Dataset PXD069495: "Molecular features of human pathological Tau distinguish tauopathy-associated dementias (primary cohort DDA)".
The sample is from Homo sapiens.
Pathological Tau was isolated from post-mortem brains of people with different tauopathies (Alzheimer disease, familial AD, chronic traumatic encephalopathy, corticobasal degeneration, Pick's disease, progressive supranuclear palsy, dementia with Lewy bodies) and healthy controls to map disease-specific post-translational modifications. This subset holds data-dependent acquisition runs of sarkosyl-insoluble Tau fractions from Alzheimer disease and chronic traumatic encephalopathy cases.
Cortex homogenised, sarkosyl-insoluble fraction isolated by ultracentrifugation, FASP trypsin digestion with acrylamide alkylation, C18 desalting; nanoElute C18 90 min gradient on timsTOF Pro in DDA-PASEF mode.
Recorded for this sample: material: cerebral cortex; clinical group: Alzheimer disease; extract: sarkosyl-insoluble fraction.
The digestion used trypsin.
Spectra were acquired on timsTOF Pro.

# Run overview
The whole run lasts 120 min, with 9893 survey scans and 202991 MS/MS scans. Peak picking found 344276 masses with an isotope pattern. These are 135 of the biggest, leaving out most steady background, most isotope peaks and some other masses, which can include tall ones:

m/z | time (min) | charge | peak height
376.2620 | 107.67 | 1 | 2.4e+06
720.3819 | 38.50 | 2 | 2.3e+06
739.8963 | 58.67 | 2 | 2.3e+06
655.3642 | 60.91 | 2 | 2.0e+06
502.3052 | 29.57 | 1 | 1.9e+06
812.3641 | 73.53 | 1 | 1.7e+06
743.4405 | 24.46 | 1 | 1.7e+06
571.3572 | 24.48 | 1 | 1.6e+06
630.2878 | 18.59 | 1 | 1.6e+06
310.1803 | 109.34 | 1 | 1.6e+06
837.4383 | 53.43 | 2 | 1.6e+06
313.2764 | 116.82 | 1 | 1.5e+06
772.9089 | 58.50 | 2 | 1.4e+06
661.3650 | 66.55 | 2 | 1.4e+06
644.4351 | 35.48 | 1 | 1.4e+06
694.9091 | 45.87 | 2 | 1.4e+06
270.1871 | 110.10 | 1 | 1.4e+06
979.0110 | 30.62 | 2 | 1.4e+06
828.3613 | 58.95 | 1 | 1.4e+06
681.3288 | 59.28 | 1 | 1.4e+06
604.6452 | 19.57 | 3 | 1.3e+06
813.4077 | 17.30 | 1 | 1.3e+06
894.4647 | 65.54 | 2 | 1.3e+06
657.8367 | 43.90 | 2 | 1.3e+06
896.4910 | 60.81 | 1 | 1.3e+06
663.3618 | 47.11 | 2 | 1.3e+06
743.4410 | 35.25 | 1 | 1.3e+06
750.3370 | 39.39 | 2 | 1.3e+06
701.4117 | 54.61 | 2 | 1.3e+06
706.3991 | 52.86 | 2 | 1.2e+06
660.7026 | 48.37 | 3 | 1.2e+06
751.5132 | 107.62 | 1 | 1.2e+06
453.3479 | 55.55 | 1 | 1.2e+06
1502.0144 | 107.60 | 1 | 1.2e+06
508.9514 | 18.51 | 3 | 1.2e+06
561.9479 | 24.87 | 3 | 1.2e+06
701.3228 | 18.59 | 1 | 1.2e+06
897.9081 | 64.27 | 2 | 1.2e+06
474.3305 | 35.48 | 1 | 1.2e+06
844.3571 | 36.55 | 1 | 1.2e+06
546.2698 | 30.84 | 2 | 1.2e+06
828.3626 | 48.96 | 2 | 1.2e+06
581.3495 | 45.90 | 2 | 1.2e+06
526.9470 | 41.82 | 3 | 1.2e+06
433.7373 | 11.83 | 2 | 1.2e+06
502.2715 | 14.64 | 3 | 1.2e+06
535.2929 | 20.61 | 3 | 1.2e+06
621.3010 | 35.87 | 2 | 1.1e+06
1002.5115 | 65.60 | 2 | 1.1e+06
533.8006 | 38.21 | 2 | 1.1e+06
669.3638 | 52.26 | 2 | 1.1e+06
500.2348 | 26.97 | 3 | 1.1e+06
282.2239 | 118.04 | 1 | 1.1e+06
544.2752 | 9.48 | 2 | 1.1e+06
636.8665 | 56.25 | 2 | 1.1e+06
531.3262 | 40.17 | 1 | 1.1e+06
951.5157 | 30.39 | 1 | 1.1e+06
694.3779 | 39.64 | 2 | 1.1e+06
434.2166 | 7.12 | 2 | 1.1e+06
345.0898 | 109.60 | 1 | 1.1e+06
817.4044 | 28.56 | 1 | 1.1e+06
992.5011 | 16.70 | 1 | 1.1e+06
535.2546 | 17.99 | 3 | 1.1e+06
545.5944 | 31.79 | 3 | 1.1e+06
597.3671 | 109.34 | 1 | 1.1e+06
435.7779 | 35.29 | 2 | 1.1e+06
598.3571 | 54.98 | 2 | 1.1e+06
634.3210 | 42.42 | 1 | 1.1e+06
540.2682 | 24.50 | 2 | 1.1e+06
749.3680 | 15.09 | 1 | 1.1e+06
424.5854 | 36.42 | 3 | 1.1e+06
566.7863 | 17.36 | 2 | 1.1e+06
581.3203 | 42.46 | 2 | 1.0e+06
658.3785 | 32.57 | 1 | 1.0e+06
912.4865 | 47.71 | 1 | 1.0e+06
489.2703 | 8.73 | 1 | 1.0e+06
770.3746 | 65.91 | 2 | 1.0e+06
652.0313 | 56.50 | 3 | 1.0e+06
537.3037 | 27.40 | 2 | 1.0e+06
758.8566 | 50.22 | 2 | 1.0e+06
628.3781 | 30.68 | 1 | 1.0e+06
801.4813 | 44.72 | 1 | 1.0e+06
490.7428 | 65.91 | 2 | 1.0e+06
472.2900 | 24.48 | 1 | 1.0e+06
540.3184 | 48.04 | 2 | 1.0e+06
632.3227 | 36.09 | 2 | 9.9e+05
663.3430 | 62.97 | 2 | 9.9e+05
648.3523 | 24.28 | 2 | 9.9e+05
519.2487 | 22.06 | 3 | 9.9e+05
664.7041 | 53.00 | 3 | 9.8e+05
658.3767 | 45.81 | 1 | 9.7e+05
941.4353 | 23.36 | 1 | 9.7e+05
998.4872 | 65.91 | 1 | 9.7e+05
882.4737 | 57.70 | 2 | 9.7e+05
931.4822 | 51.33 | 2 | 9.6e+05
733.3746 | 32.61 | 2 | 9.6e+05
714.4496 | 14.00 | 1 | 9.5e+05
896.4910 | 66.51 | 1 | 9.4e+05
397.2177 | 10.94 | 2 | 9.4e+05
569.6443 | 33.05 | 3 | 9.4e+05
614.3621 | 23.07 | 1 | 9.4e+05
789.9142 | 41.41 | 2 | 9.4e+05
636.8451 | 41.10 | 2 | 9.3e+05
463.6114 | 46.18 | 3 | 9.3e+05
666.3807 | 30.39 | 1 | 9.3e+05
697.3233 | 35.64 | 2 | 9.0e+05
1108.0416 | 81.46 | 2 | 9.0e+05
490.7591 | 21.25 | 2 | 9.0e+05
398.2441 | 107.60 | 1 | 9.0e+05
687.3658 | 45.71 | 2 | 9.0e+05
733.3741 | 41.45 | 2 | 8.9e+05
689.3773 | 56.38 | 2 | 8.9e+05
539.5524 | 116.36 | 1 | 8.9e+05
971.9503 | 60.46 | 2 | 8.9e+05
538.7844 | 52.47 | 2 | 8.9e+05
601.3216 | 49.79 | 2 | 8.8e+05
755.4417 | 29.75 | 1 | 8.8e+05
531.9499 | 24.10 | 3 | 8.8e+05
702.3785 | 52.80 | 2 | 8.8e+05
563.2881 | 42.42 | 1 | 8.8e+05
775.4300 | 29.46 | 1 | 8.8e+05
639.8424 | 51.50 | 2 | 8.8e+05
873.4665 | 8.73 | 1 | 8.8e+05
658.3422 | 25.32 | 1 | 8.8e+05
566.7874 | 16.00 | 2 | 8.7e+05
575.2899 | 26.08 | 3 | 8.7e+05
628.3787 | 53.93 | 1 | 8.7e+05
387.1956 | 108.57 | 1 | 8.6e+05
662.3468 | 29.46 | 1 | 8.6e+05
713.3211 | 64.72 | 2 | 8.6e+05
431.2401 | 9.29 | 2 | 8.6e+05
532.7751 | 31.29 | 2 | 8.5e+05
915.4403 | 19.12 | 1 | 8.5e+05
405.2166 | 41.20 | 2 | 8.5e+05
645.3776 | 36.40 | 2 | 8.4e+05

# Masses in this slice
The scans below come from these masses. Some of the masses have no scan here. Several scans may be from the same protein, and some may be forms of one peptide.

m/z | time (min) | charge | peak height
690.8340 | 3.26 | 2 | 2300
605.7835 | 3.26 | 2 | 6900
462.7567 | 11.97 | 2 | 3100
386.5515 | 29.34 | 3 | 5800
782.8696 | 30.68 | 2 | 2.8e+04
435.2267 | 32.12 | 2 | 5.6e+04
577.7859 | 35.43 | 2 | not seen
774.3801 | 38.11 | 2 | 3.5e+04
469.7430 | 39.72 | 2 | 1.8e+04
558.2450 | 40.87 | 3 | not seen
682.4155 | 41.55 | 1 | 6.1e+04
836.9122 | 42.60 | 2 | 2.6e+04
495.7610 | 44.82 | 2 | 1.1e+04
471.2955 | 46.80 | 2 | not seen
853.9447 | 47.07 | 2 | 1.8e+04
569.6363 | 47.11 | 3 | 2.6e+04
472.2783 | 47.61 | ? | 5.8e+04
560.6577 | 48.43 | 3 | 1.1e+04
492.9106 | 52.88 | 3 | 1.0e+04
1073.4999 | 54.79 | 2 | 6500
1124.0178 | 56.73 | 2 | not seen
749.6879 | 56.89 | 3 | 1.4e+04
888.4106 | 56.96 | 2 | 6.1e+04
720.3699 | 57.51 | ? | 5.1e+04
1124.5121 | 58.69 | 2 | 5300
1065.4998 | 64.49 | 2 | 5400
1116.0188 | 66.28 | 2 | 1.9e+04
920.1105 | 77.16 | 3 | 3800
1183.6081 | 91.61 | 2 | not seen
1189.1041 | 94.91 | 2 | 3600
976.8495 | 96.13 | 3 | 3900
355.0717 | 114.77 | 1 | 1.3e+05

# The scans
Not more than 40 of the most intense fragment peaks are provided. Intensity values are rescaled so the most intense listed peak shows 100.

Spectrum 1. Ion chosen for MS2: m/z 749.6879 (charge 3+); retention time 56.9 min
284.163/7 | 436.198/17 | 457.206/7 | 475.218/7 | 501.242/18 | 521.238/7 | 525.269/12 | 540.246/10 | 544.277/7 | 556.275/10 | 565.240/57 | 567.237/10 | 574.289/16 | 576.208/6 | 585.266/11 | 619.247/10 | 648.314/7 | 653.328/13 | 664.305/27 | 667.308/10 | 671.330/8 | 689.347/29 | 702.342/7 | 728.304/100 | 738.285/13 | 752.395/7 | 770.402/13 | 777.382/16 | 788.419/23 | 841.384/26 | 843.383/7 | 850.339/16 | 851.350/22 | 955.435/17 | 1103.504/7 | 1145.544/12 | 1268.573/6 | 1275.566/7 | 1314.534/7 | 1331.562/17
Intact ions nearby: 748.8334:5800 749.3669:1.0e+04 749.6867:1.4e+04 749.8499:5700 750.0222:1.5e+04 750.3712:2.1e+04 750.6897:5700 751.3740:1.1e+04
Candidate peptides: {"TISASTQVQGGDFNLYENM[Oxidation]R": "strong, 90%"}
Labelled peaks:
436.198,y_3
565.240,y_4
728.304,y_5
841.384,y_6
955.435,y_7
1331.562,y_11
689.347,b_7
788.419,b_8
1145.544,b_12
501.242,y_4-CH4SO
664.305,y_5-CH4SO
1314.534,y_11-NH3
284.163,b_3-H2O
671.330,b_7-H2O
770.402,b_8-H2O

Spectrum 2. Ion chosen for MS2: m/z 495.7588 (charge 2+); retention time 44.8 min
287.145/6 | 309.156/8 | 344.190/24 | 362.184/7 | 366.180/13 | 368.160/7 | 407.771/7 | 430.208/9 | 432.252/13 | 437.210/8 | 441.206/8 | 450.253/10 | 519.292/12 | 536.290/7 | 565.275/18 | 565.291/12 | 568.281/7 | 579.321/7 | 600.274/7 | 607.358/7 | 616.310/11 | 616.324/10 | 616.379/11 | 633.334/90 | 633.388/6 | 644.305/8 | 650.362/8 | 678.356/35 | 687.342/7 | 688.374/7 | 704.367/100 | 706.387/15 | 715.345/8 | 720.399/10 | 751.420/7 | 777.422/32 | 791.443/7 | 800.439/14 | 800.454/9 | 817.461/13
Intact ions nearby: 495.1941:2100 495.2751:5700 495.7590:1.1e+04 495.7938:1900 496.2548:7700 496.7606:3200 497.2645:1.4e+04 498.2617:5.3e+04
Candidate peptides: {"[Acetyl]-MLANSASVR": "very strong, 99%"}
Labelled peaks:
432.252,y_4
519.292,y_5
633.334,y_6
704.367,y_7
817.461,y_8
287.145,b_2
344.190,y_3-NH3
616.310,y_6-NH3
687.342,y_7-NH3
800.439,y_8-NH3

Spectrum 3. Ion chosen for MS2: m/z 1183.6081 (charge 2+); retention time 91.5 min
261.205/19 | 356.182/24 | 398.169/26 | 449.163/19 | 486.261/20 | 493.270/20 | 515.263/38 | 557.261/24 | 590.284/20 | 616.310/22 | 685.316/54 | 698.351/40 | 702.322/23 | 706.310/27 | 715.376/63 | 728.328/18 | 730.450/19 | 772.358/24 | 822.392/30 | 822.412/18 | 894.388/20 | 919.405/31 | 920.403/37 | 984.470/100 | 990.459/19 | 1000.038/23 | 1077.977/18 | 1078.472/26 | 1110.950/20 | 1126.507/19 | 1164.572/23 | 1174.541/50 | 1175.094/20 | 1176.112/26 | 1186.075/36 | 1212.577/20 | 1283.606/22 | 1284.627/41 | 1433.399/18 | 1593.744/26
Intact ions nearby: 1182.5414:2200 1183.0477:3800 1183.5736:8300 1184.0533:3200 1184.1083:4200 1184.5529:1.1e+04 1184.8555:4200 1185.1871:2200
Candidate peptides: unknown

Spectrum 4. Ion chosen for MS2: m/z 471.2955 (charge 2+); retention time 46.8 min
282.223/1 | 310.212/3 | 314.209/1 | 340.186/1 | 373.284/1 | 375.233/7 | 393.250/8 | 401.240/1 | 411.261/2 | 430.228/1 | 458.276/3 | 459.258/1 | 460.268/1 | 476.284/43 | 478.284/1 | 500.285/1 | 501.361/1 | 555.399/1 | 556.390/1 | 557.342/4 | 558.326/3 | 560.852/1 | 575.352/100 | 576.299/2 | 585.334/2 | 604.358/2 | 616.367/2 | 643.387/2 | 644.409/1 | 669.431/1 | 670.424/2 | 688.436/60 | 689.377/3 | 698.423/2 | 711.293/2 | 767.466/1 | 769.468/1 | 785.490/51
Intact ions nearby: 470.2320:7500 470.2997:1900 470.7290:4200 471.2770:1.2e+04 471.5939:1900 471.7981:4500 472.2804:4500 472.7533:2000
Candidate peptides: {"GVPLVTISR": "very strong, 99%"}
Labelled peaks:
375.233,y_3
476.284,y_4
575.352,y_5
688.436,y_6
785.490,y_7
393.250,y_7^2
767.466,b_8
458.276,y_4-H2O
459.258,y_4-NH3
557.342,y_5-H2O
558.326,y_5-NH3
670.424,y_6-H2O
310.212,VPL internal
314.209,LVT internal
401.240,VTIS internal
411.261,PLVT internal

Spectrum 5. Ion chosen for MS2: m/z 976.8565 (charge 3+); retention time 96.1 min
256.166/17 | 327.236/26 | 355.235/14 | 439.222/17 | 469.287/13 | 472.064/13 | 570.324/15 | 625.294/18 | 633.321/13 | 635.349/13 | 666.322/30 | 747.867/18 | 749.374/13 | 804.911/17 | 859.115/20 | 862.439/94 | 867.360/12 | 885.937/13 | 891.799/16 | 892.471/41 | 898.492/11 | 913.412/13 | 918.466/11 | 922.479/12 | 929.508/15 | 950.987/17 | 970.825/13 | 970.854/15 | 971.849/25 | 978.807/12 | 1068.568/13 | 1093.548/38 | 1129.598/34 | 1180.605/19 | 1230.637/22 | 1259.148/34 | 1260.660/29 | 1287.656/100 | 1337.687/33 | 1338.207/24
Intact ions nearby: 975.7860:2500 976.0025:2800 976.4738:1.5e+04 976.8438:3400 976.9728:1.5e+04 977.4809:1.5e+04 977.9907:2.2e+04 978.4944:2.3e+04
Candidate peptides: {"AALVGGTTMIIGHVLPDKETSLVDAYEK": "strong, 90%"}
Labelled peaks:
439.222,y_3
625.294,y_5
747.867,y_13^2
922.479,y_16^2
950.987,y_17^2
1129.598,y_20^2
1230.637,y_22^2
1259.148,y_23^2
1287.656,y_24^2
891.799,y_25^3
256.166,b_3
355.235,b_4
570.324,b_7
633.321,y_11-NH3^2
970.854,precursor-H2O^3

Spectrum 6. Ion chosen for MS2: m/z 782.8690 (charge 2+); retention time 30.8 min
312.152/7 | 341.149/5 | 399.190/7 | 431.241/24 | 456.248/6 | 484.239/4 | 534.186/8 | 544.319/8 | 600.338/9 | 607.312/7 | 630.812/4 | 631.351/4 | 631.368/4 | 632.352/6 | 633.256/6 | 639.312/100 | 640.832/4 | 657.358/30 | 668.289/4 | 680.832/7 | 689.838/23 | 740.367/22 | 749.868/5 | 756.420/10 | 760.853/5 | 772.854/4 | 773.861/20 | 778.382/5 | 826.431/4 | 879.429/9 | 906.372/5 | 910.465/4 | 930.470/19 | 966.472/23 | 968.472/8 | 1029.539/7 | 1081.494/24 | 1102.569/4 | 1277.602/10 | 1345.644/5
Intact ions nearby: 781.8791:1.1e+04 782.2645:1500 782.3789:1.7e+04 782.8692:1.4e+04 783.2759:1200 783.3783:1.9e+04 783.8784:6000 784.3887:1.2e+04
Candidate peptides: {"GETPVN[Deamidated]STM[Oxidation]SIGQAR": "very strong, 99%"}
Labelled peaks:
431.241,y_4
544.319,y_5
631.351,y_6
778.382,y_7
879.429,y_8
966.472,y_9
1081.494,y_10
1277.602,y_12
639.312,y_12^2
689.838,y_13^2
484.239,b_5
607.312,y_12-CH4SO^2
680.832,y_13-H2O^2
668.289,b_7-H2O
456.248,a_5
773.861,precursor-H2O^2

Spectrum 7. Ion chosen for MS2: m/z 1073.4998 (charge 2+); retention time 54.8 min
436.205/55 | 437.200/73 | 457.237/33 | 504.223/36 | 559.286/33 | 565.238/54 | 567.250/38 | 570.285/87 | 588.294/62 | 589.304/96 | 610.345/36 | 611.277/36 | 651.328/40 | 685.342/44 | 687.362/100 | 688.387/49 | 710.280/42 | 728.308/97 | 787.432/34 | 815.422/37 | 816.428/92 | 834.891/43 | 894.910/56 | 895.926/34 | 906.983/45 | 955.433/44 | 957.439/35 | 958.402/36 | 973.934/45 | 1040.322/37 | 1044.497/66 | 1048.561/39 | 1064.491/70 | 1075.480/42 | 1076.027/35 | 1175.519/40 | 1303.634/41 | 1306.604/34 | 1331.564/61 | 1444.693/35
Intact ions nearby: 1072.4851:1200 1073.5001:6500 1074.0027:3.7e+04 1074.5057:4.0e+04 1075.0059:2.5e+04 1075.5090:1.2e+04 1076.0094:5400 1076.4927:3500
Compared with scan 1, this peptide measures about 101.06 Da lighter. Shared peaks include scan 1's y_3, y_4, y_5, y_7 and y_11. Shifted by that mass: that scan's b_7 to 588.294 (b_6 here), b_8 to 687.362 (b_7 here), b_12 to 1044.497 (b_11 here).
Candidate peptides: {"ISASTQVQGGDFNLYENM[Oxidation]R": "strong, 90%"}
Labelled peaks:
436.205,y_3
565.238,y_4
728.308,y_5
955.433,y_7
1331.564,y_11
588.294,b_6
687.362,b_7
815.422,b_8
1044.497,b_11
710.280,y_5-H2O
834.891,y_14-H2O^2
570.285,b_6-H2O
787.432,a_8
1064.491,precursor-H2O^2
457.237,TQVQ internal

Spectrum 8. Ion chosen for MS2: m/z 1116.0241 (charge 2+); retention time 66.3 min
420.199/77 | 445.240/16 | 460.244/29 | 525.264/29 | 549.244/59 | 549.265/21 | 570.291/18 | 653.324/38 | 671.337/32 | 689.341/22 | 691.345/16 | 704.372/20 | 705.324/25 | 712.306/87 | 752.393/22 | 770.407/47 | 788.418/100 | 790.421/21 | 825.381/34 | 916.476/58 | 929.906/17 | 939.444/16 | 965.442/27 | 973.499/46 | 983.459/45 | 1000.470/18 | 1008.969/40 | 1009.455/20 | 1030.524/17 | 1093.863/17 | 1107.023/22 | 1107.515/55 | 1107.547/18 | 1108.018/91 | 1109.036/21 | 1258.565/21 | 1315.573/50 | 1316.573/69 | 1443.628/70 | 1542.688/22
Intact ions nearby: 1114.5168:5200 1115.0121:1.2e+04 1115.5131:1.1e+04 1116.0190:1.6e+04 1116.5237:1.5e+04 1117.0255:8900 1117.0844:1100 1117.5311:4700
Compared with scan 1, this peptide measures about 16.01 Da lighter. The peaks in common include that scan's b_7 and b_8. Shifted by that mass: that scan's y_3 to 420.199, y_4 to 549.244, y_5 to 712.306, y_6 to 825.381, y_7 to 939.444.
Candidate peptides: {"TISASTQVQGGDFNLYENMR": "very strong, 99%"}
Labelled peaks:
420.199,y_3
549.244,y_4
712.306,y_5
825.381,y_6
939.444,y_7
1258.565,y_10
1315.573,y_11
1443.628,y_12
1542.688,y_13
929.906,y_16^2
965.442,y_17^2
1008.969,y_18^2
460.244,b_5
689.341,b_7
788.418,b_8
916.476,b_9
973.499,b_10
1030.524,b_11
671.337,b_7-H2O
770.407,b_8-H2O
1107.023,precursor-H2O^2
1107.515,precursor-NH3^2
1108.018,precursor-NH3^2 M+1
1316.573,y_11 M+1

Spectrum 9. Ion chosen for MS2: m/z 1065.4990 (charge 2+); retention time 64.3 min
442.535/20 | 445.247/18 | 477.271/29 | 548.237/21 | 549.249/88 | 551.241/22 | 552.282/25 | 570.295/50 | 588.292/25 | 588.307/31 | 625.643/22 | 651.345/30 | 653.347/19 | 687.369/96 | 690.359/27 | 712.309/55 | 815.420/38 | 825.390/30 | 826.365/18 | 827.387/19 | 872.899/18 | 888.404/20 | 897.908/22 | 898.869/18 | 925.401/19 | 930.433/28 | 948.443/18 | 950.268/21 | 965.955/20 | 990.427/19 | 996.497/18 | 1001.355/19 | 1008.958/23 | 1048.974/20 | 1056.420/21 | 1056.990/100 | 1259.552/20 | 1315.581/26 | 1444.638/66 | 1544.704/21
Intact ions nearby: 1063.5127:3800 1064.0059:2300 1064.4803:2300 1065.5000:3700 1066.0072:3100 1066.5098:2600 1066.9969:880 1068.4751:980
Relative to scan 7, this peptide measures about 16.00 Da lighter. Shared peaks include scan 7's b_6, b_7 and b_8. Shifted by that mass: scan 7's y_4 to 549.249, y_5 to 712.309, y_11 to 1315.581.
Candidate peptides: {"ISASTQVQGGDFNLYENMR": "strong, 90%"}
Labelled peaks:
549.249,y_4
712.309,y_5
825.390,y_6
1315.581,y_11
1008.958,y_18^2
588.292,b_6
687.369,b_7
815.420,b_8
570.295,b_6-H2O
1056.990,precursor-NH3^2

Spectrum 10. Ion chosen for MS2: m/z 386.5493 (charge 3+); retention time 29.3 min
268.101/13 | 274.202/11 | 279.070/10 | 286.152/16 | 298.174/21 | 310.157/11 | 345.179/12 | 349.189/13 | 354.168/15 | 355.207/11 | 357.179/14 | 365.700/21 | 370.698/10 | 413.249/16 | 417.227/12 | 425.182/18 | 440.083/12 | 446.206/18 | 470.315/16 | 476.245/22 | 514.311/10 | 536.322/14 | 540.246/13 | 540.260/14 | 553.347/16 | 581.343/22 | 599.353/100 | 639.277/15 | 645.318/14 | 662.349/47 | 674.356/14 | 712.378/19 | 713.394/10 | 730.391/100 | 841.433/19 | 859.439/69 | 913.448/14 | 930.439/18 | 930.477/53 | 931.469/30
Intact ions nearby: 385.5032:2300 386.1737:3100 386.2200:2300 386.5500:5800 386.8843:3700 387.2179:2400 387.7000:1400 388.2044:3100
Candidate peptides: {"VKAEMET[Dehydrated]LVR": "moderate, 80%", "something unlisted": "very weak, 20%"}
Labelled peaks:
470.315,y_4
599.353,y_5
730.391,y_6
365.700,y_6^2
859.439,y_7
930.477,y_8
581.343,y_5-H2O
712.378,y_6-H2O
841.433,y_7-H2O
913.448,y_8-NH3

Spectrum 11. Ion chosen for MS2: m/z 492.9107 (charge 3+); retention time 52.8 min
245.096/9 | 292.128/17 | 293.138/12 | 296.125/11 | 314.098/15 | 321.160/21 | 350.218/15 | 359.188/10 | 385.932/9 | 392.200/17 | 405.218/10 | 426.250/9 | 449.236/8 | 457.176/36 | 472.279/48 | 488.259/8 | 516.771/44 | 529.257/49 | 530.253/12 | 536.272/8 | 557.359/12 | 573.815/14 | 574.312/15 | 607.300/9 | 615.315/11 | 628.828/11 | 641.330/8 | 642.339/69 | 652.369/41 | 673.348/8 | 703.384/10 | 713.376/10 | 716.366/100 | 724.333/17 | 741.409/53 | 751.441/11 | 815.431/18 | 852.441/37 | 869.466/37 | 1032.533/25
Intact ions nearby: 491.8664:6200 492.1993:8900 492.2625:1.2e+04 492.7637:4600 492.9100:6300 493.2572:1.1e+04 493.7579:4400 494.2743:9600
Candidate peptides: {"DSELYQVLHAC[Propionamide]K": "very strong, 99%"}
Labelled peaks:
321.160,y_2
392.200,y_3
529.257,y_4
642.339,y_5
741.409,y_6
869.466,y_7
1032.533,y_8
516.771,y_8^2
852.441,y_7-NH3
628.828,y_10-H2O^2
314.098,b_3-H2O
292.128,YQ internal
350.218,VLH internal
405.218,LYQ internal

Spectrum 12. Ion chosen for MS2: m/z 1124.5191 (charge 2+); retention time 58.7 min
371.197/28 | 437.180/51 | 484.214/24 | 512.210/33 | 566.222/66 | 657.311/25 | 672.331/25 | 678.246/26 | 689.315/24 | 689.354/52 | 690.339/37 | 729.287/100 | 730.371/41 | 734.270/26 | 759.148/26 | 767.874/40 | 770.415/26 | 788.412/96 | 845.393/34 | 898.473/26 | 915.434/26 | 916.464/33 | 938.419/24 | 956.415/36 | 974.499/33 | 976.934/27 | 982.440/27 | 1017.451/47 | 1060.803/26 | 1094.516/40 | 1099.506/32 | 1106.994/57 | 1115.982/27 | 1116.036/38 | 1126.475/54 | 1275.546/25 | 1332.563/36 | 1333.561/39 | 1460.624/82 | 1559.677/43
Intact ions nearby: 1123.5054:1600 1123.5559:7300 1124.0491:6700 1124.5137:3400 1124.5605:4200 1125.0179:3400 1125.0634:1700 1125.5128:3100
Against scan 1, this peptide measures about 0.98 Da heavier. Recurring here: scan 1's b_7 and b_8. Shifted by that mass: scan 1's y_3 to 437.180, y_4 to 566.222, y_5 to 729.287, y_7 to 956.415, y_11 to 1332.563.
Candidate peptides: {"TISASTQVQGGDFNLYEN[Deamidated]M[Oxidation]R": "very strong, 98%"}
Labelled peaks:
437.180,y_3
566.222,y_4
729.287,y_5
956.415,y_7
1275.546,y_10
1332.563,y_11
1460.624,y_12
1559.677,y_13
938.419,y_16^2
1017.451,y_18^2
689.354,b_7
788.412,b_8
916.464,b_9
672.331,b_7-NH3
770.415,b_8-H2O
898.473,b_9-H2O
1115.982,precursor-NH3^2
1333.561,y_11 M+1

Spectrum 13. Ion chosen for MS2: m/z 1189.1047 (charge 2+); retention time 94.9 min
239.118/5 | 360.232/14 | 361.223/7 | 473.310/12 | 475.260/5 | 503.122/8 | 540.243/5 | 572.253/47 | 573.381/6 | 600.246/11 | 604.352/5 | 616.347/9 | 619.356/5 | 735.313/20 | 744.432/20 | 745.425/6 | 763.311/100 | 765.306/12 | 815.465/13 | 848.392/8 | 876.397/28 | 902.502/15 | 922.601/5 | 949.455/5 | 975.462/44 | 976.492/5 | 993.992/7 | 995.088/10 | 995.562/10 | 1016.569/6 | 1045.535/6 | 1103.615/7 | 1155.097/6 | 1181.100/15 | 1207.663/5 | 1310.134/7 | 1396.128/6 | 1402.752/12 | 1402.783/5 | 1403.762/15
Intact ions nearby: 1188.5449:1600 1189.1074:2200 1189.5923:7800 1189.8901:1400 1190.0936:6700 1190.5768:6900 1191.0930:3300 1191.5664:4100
Candidate peptides: {"THC[Trioxidation]PIYLVNVSSISAGDVIAAAK": "weak, 40%", "something unlisted": "weak, 60%"}
Labelled peaks:
473.310,y_5
744.432,y_8
815.465,y_9
902.502,y_10
1402.752,y_15
239.118,b_2
600.246,b_5
763.311,b_6
876.397,b_7
975.462,b_8
572.253,a_5
735.313,a_6
1403.762,y_15 M+1

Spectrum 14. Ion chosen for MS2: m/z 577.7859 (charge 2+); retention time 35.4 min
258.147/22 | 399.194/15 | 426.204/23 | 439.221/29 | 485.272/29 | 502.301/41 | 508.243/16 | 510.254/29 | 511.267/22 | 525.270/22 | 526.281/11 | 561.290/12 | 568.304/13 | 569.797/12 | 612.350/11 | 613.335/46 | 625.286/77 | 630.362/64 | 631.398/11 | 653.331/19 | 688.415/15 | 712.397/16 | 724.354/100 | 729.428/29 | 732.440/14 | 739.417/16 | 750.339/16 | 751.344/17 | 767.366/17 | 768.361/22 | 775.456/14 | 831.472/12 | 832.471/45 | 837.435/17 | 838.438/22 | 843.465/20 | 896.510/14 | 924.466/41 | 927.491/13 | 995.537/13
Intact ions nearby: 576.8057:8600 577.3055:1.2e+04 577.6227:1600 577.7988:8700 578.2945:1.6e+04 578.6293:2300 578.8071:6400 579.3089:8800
Candidate peptides: {"ETSLVDAYEK": "very strong, 99%"}
Labelled peaks:
439.221,y_3
510.254,y_4
625.286,y_5
724.354,y_6
837.435,y_7
924.466,y_8
258.147,y_2-H2O

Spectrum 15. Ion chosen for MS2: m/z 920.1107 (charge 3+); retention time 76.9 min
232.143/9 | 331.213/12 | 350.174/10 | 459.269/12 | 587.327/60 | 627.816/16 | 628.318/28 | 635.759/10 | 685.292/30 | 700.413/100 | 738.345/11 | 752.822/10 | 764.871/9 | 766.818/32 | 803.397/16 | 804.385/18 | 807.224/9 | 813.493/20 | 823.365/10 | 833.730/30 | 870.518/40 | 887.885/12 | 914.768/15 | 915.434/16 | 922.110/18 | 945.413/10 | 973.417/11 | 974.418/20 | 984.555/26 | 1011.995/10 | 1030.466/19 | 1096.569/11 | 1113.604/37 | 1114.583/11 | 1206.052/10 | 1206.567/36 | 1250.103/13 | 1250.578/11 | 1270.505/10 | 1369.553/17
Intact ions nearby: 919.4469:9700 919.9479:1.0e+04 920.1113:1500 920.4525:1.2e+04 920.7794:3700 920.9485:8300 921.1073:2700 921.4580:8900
Candidate peptides: {"VVNDDC[Propionamide]THEADVYIENGIIQQVGR": "very strong, 99%"}
Labelled peaks:
232.143,y_2
331.213,y_3
459.269,y_4
587.327,y_5
700.413,y_6
813.493,y_7
870.518,y_8
984.555,y_9
1113.604,y_10
1270.505,b_11
635.759,b_11^2
685.292,b_12^2
766.818,b_13^2
823.365,b_14^2
887.885,b_15^2
973.417,b_17^2
1096.569,y_10-NH3
1206.052,b_21-NH3^2

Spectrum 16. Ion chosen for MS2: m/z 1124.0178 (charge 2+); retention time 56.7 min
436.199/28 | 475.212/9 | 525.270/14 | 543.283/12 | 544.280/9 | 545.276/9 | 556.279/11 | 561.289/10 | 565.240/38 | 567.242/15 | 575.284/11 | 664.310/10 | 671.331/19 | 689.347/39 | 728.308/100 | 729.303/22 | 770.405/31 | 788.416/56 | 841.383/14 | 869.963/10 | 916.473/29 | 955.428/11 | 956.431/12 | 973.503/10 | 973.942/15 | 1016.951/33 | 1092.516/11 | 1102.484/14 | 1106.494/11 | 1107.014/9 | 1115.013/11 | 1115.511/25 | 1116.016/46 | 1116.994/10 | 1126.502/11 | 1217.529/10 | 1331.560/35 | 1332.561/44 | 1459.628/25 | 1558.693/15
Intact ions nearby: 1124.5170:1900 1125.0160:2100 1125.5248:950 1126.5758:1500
Same neutral mass as scan 1, in a different charge state and at about the same time. Recurring here: scan 1's b_7, b_8, y_3, y_4, y_5, y_6, y_7 and y_11.
Candidate peptides: {"TISASTQVQGGDFNLYENM[Oxidation]R": "very strong, 99%"}
Labelled peaks:
436.199,y_3
565.240,y_4
728.308,y_5
841.383,y_6
955.428,y_7
1102.484,y_8
1217.529,y_9
1331.560,y_11
1459.628,y_12
1558.693,y_13
1016.951,y_18^2
561.289,b_6
689.347,b_7
788.416,b_8
916.473,b_9
973.503,b_10
664.310,y_5-CH4SO
543.283,b_6-H2O
671.331,b_7-H2O
770.405,b_8-H2O
1115.013,precursor-H2O^2
1115.511,precursor-NH3^2
956.431,y_7 M+1
1116.016,precursor-NH3^2 M+1
1332.561,y_11 M+1

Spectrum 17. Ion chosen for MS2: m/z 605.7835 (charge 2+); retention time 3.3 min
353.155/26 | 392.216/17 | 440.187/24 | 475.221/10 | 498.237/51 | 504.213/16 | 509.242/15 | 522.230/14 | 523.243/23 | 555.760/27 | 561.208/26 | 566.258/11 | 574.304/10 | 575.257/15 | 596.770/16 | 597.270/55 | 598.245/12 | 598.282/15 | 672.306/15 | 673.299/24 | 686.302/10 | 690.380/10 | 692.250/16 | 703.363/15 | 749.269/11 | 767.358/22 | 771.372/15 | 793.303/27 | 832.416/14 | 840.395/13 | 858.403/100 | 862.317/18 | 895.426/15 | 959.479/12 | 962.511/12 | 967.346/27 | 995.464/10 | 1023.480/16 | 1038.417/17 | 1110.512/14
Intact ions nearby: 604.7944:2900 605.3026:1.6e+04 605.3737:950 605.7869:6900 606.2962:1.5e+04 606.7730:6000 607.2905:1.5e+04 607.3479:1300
Candidate peptides: {"TNHSVYC[Propionamide]STK": "very strong, 99%"}
Labelled peaks:
509.242,y_4
672.306,y_5
771.372,y_6
858.403,y_7
995.464,y_8
498.237,y_8^2
353.155,b_3
440.187,b_4
840.395,y_7-H2O
522.230,b_5-NH3
596.770,precursor-H2O^2
597.270,precursor-NH3^2

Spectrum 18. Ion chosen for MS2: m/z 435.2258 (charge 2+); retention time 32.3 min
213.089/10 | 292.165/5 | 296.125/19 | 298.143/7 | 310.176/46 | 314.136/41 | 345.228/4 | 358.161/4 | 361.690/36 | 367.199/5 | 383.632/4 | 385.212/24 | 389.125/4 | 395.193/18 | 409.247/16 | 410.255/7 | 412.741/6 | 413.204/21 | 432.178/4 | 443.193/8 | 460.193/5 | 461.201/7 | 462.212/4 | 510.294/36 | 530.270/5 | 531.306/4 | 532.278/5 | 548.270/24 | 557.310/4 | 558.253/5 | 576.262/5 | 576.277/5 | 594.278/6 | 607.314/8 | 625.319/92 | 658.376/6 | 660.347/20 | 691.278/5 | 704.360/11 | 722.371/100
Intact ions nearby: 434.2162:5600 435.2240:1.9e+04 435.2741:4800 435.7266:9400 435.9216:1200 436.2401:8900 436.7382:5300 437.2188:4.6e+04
Candidate peptides: {"FPDTVYK": "very strong, 99%"}
Labelled peaks:
310.176,y_2
409.247,y_3
510.294,y_4
625.319,y_5
722.371,y_6
361.690,y_6^2
461.201,b_4
292.165,y_2-H2O
607.314,y_5-H2O
704.360,y_6-H2O
443.193,b_4-H2O
213.089,PD internal
296.125,PDT-H2O internal
314.136,PDT internal
413.204,PDTV internal
576.262,PDTVY internal

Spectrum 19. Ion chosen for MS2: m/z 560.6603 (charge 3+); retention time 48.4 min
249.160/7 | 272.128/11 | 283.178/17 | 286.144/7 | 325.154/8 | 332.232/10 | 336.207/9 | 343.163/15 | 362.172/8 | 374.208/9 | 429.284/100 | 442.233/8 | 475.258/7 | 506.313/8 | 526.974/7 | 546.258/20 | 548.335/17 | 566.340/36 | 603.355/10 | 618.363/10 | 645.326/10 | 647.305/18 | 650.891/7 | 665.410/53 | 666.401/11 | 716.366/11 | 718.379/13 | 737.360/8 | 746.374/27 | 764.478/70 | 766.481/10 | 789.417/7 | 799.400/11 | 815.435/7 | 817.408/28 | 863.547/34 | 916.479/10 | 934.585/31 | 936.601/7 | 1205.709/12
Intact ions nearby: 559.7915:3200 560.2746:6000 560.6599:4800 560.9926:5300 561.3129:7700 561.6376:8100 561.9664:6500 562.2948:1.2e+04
Candidate peptides: {"TPYLGDVAVVVHPGKK": "very strong, 99%"}
Labelled peaks:
332.232,y_3
429.284,y_4
566.340,y_5
665.410,y_6
764.478,y_7
863.547,y_8
934.585,y_9
1205.709,y_12
603.355,y_12^2
526.974,y_15^3
362.172,b_3
475.258,b_4
647.305,b_6
746.374,b_7
817.408,b_8
916.479,b_9
650.891,y_13-H2O^2
799.400,b_8-H2O
718.379,a_7
789.417,a_8
283.178,PGK internal
336.207,VVH internal
343.163,GDVA internal
374.208,PYL internal
546.258,PYLGD internal
645.326,PYLGDV internal

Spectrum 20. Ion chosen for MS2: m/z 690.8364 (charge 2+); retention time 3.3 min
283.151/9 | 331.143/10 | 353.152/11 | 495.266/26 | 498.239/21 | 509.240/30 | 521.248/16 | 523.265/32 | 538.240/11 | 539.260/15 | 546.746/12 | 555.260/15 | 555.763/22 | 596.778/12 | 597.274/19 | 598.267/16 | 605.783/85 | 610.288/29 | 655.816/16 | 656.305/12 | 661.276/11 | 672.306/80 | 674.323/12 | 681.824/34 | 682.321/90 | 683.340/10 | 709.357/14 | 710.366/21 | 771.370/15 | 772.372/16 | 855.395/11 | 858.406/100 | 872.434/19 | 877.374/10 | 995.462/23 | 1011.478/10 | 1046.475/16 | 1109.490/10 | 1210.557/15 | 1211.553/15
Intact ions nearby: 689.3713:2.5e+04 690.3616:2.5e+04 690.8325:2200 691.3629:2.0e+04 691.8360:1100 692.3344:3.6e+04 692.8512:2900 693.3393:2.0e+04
Relative to scan 17, this peptide measures about 170.11 Da heavier. Shared peaks include that scan's y_4, y_5, y_6, y_7, y_8 and y_8^2. Moved by the same mass: that scan's b_3 to 523.265 (b_5 here), b_4 to 610.288 (b_6 here).
Candidate peptides: {"AVTNHSVYC[Propionamide]STK": "very strong, 99%"}
Labelled peaks:
509.240,y_4
672.306,y_5
771.370,y_6
858.406,y_7
995.462,y_8
498.239,y_8^2
555.260,y_9^2
1210.557,y_10
605.783,y_10^2
523.265,b_5
610.288,b_6
709.357,b_7
872.434,b_8
1046.475,b_9
546.746,y_9-NH3^2
596.778,y_10-H2O^2
597.274,y_10-NH3^2
855.395,b_8-NH3
495.266,a_5
681.824,precursor-H2O^2
682.321,precursor-NH3^2
1211.553,y_10 M+1

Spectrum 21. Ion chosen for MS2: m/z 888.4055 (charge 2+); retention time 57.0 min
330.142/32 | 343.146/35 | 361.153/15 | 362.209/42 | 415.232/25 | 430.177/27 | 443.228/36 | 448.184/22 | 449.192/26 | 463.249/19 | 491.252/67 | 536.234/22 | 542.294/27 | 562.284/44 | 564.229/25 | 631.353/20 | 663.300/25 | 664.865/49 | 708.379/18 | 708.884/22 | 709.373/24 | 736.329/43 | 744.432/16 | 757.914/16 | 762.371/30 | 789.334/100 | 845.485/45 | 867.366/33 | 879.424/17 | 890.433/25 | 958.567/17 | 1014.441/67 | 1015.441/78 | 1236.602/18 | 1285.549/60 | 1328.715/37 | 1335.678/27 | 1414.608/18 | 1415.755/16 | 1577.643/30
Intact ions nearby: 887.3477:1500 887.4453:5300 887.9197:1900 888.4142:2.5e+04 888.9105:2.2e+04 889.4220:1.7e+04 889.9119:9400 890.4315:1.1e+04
Candidate peptides: {"VVYEN[Deamidated]GVFMC[Propionamide]AEGTGK": "strong, 95%"}
Labelled peaks:
562.284,y_6
736.329,y_7
867.366,y_8
1014.441,y_9
1577.643,y_14
789.334,y_14^2
362.209,b_3
491.252,b_4
663.300,b_6
762.371,b_7
1285.549,b_11
1414.608,b_12
1015.441,y_9 M+1

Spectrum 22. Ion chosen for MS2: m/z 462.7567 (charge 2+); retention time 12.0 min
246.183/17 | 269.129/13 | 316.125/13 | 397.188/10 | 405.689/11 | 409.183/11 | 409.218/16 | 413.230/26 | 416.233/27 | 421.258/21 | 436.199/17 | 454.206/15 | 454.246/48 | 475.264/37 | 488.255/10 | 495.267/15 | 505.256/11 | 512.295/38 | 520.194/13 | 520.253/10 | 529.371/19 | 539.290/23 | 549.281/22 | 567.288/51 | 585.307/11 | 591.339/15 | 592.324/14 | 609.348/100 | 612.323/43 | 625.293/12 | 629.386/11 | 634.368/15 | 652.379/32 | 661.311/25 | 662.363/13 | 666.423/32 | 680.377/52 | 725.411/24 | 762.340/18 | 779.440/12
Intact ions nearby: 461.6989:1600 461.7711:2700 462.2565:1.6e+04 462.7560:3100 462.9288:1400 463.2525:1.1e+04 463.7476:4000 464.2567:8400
Candidate peptides: {"QALHATGAR": "moderate, 70%", "something unlisted": "very weak, 30%"}
Labelled peaks:
475.264,y_5
612.323,y_6
725.411,y_7
454.246,precursor-NH3^2

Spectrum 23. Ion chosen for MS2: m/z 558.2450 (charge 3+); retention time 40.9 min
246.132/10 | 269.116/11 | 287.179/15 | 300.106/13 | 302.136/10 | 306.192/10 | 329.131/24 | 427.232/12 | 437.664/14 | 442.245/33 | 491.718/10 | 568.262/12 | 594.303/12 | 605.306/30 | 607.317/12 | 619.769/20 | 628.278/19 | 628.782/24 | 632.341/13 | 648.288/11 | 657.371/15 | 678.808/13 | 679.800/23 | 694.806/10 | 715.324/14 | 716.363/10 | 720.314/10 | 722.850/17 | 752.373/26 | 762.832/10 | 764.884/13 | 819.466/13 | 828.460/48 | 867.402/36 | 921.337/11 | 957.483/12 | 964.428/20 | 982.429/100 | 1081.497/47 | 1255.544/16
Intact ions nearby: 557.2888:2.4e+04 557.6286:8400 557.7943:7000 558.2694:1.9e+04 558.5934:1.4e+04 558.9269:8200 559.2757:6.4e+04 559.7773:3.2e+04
Candidate peptides: {"MNATC[Propionamide]VDDFYHGTK": "very strong, 99%"}
Labelled peaks:
442.245,y_4
605.306,y_5
752.373,y_6
867.402,y_7
982.429,y_8
491.718,y_8^2
1081.497,y_9
1255.544,y_10
628.278,y_10^2
762.832,y_13-NH3^2
628.782,y_10^2 M+1

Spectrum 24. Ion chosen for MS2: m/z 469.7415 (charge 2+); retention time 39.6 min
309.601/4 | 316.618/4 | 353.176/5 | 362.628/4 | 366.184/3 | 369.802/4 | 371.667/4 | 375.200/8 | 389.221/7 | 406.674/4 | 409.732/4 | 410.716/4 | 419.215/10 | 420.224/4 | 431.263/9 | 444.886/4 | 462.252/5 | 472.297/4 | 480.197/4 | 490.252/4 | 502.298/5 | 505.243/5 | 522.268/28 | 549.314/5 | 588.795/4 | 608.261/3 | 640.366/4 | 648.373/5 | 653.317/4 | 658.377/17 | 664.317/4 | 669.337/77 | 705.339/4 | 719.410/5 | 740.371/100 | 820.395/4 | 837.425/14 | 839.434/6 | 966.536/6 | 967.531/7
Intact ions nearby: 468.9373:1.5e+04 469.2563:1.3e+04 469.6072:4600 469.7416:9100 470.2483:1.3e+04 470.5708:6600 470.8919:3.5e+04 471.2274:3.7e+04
Candidate peptides: {"TPAFFAER": "very strong, 99%"}
Labelled peaks:
375.200,y_3
522.268,y_4
669.337,y_5
740.371,y_6
837.425,y_7
419.215,y_7^2
505.243,y_4-NH3
820.395,y_7-NH3
366.184,AFF internal

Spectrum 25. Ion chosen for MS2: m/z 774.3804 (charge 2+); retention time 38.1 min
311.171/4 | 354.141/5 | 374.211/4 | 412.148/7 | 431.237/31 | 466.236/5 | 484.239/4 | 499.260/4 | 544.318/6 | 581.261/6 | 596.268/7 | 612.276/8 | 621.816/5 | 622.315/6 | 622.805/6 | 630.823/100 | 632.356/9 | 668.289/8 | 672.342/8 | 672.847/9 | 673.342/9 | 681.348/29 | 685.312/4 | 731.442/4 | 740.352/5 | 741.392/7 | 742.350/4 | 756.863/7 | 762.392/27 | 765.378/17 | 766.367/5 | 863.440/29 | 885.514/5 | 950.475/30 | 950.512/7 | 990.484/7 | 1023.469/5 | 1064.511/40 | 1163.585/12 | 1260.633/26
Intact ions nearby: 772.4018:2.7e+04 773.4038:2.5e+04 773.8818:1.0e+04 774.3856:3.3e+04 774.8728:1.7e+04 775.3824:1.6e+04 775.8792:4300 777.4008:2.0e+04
Against scan 6, the neutral mass is about 16.98 Da lighter. Recurring here: that scan's b_5, y_4 and y_5. Shifted by that mass, divided by the ion's charge: that scan's y_10 to 1064.511, y_12 to 1260.633, y_12^2 to 630.823, y_13^2 to 681.348.
Candidate peptides: {"GETPVNSTMSIGQAR": "very strong, 99%"}
Labelled peaks:
374.211,y_3
431.237,y_4
544.318,y_5
762.392,y_7
863.440,y_8
950.475,y_9
1064.511,y_10
1163.585,y_11
1260.633,y_12
630.823,y_12^2
681.348,y_13^2
484.239,b_5
685.312,b_7
621.816,y_12-H2O^2
622.315,y_12-NH3^2
672.342,y_13-H2O^2
466.236,b_5-H2O
581.261,b_6-NH3
668.289,b_7-NH3
765.378,precursor-H2O^2
311.171,PVN internal
672.847,y_13-H2O^2 M+1

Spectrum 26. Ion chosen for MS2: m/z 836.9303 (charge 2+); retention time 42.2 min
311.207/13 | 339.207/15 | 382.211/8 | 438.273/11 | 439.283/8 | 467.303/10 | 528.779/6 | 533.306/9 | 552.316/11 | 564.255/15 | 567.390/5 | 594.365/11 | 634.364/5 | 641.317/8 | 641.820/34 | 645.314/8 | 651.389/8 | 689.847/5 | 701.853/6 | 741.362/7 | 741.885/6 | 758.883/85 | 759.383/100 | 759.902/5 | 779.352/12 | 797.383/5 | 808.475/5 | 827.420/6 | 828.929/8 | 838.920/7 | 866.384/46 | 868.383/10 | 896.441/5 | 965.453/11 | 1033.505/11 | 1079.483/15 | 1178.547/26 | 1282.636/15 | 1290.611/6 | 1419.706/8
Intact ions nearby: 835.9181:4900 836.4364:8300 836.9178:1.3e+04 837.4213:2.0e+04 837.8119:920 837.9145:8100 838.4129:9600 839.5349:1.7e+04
Candidate peptides: {"GVPGAIVNVSSQC[Propionamide]SQR": "very strong, 99%"}
Labelled peaks:
564.255,y_4
779.352,y_6
866.384,y_7
965.453,y_8
1079.483,y_9
1178.547,y_10
1419.706,y_13
758.883,y_14^2
382.211,b_5
594.365,b_7
701.853,y_13-NH3^2
339.207,PGAI internal
438.273,PGAIV internal
552.316,PGAIVN internal
759.383,y_14^2 M+1

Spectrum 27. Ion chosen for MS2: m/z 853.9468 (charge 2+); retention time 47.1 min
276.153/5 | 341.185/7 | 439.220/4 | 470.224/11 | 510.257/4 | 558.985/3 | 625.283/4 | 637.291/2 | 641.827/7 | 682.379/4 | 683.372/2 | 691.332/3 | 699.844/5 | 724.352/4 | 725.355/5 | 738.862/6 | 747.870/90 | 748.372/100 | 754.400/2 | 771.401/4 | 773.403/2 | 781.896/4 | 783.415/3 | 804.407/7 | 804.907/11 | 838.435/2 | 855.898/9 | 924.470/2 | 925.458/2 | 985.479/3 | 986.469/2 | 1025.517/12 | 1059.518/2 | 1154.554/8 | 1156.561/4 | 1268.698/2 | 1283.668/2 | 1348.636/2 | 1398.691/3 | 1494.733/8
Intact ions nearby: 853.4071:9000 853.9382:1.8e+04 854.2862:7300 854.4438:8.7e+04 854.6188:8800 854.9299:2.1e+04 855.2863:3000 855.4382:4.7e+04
Against scan 14, the neutral mass is about 552.32 Da heavier. The peaks in common include scan 14's y_3, y_4, y_5, y_6 and y_8.
Candidate peptides: {"VLPDKETSLVDAYEK": "very strong, 99%"}
Labelled peaks:
276.153,y_2
439.220,y_3
510.257,y_4
625.283,y_5
724.352,y_6
924.470,y_8
1025.517,y_9
1154.554,y_10
641.827,y_11^2
1494.733,y_13
747.870,y_13^2
804.407,y_14^2
682.379,b_6
783.415,b_7
738.862,y_13-H2O^2
470.224,PDKE internal
748.372,y_13^2 M+1
804.907,y_14^2 M+1

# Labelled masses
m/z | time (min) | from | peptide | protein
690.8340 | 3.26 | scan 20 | AVTNHSVYC[Propionamide]STK | DCXR
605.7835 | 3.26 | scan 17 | TNHSVYC[Propionamide]STK | DCXR
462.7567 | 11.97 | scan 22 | QALHATGAR (uncertain) | DCXR, if the peptide is right
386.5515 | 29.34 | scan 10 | VKAEMET[Dehydrated]LVR (uncertain) | DPYSL5, if the peptide is right
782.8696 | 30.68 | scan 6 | GETPVN[Deamidated]STM[Oxidation]SIGQAR | GNG3
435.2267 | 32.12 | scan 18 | FPDTVYK | DPYSL5
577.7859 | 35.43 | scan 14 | ETSLVDAYEK | DPYSL5
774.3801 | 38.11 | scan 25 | GETPVNSTMSIGQAR | GNG3
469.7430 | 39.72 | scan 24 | TPAFFAER | ANXA11
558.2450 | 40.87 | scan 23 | MNATC[Propionamide]VDDFYHGTK | DPYSL5
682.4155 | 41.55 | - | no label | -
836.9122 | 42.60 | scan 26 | GVPGAIVNVSSQC[Propionamide]SQR | DCXR
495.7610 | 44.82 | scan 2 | [Acetyl]-MLANSASVR | DPYSL5
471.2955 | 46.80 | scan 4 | GVPLVTISR | DPYSL5 (or a close relative)
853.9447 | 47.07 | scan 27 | VLPDKETSLVDAYEK | DPYSL5
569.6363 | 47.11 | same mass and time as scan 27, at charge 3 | VLPDKETSLVDAYEK | DPYSL5
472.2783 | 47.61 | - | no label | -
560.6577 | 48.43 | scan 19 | TPYLGDVAVVVHPGKK | DPYSL5
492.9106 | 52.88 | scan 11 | DSELYQVLHAC[Propionamide]K | DPYSL5
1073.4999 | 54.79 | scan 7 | ISASTQVQGGDFNLYENM[Oxidation]R | DPYSL5
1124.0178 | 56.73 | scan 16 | TISASTQVQGGDFNLYENM[Oxidation]R | DPYSL5
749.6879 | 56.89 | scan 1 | TISASTQVQGGDFNLYENM[Oxidation]R | DPYSL5
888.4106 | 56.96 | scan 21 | VVYEN[Deamidated]GVFMC[Propionamide]AEGTGK | DPYSL5
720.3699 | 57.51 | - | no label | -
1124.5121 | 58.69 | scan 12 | TISASTQVQGGDFNLYEN[Deamidated]M[Oxidation]R | DPYSL5
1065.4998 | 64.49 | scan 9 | ISASTQVQGGDFNLYENMR | DPYSL5
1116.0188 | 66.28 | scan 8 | TISASTQVQGGDFNLYENMR | DPYSL5
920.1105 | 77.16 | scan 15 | VVNDDC[Propionamide]THEADVYIENGIIQQVGR | DPYSL5
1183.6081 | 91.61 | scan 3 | no label | -
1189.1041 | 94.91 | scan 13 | THC[Trioxidation]PIYLVNVSSISAGDVIAAAK (only a guess) | DPYSL5, if the peptide is right
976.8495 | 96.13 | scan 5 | AALVGGTTMIIGHVLPDKETSLVDAYEK | DPYSL5
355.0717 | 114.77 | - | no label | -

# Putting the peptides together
- Scans 1, 2, 4, 5, 7, 8, 9, 11, 12, 14, 15, 16, 18, 19, 21, 23 and 27: 13 peptides of Dihydropyrimidinase-related protein 5 (DPYSL5, Q9BPU6). These scans cover residues 1-9, 17-40, 74-115, 171-182, 412-431, 434-442, 445-460, 467-473 and 490-505 of its 564 residues. 1 of the peptides could also come from a close relative. Scans 10 and 13 may belong here too.
- Scans 17, 20 and 26: 3 peptides of L-xylulose reductase (DCXR, Q7Z4W1). These scans cover residues 126-153 of its 244 residues. Scan 22 may belong here too.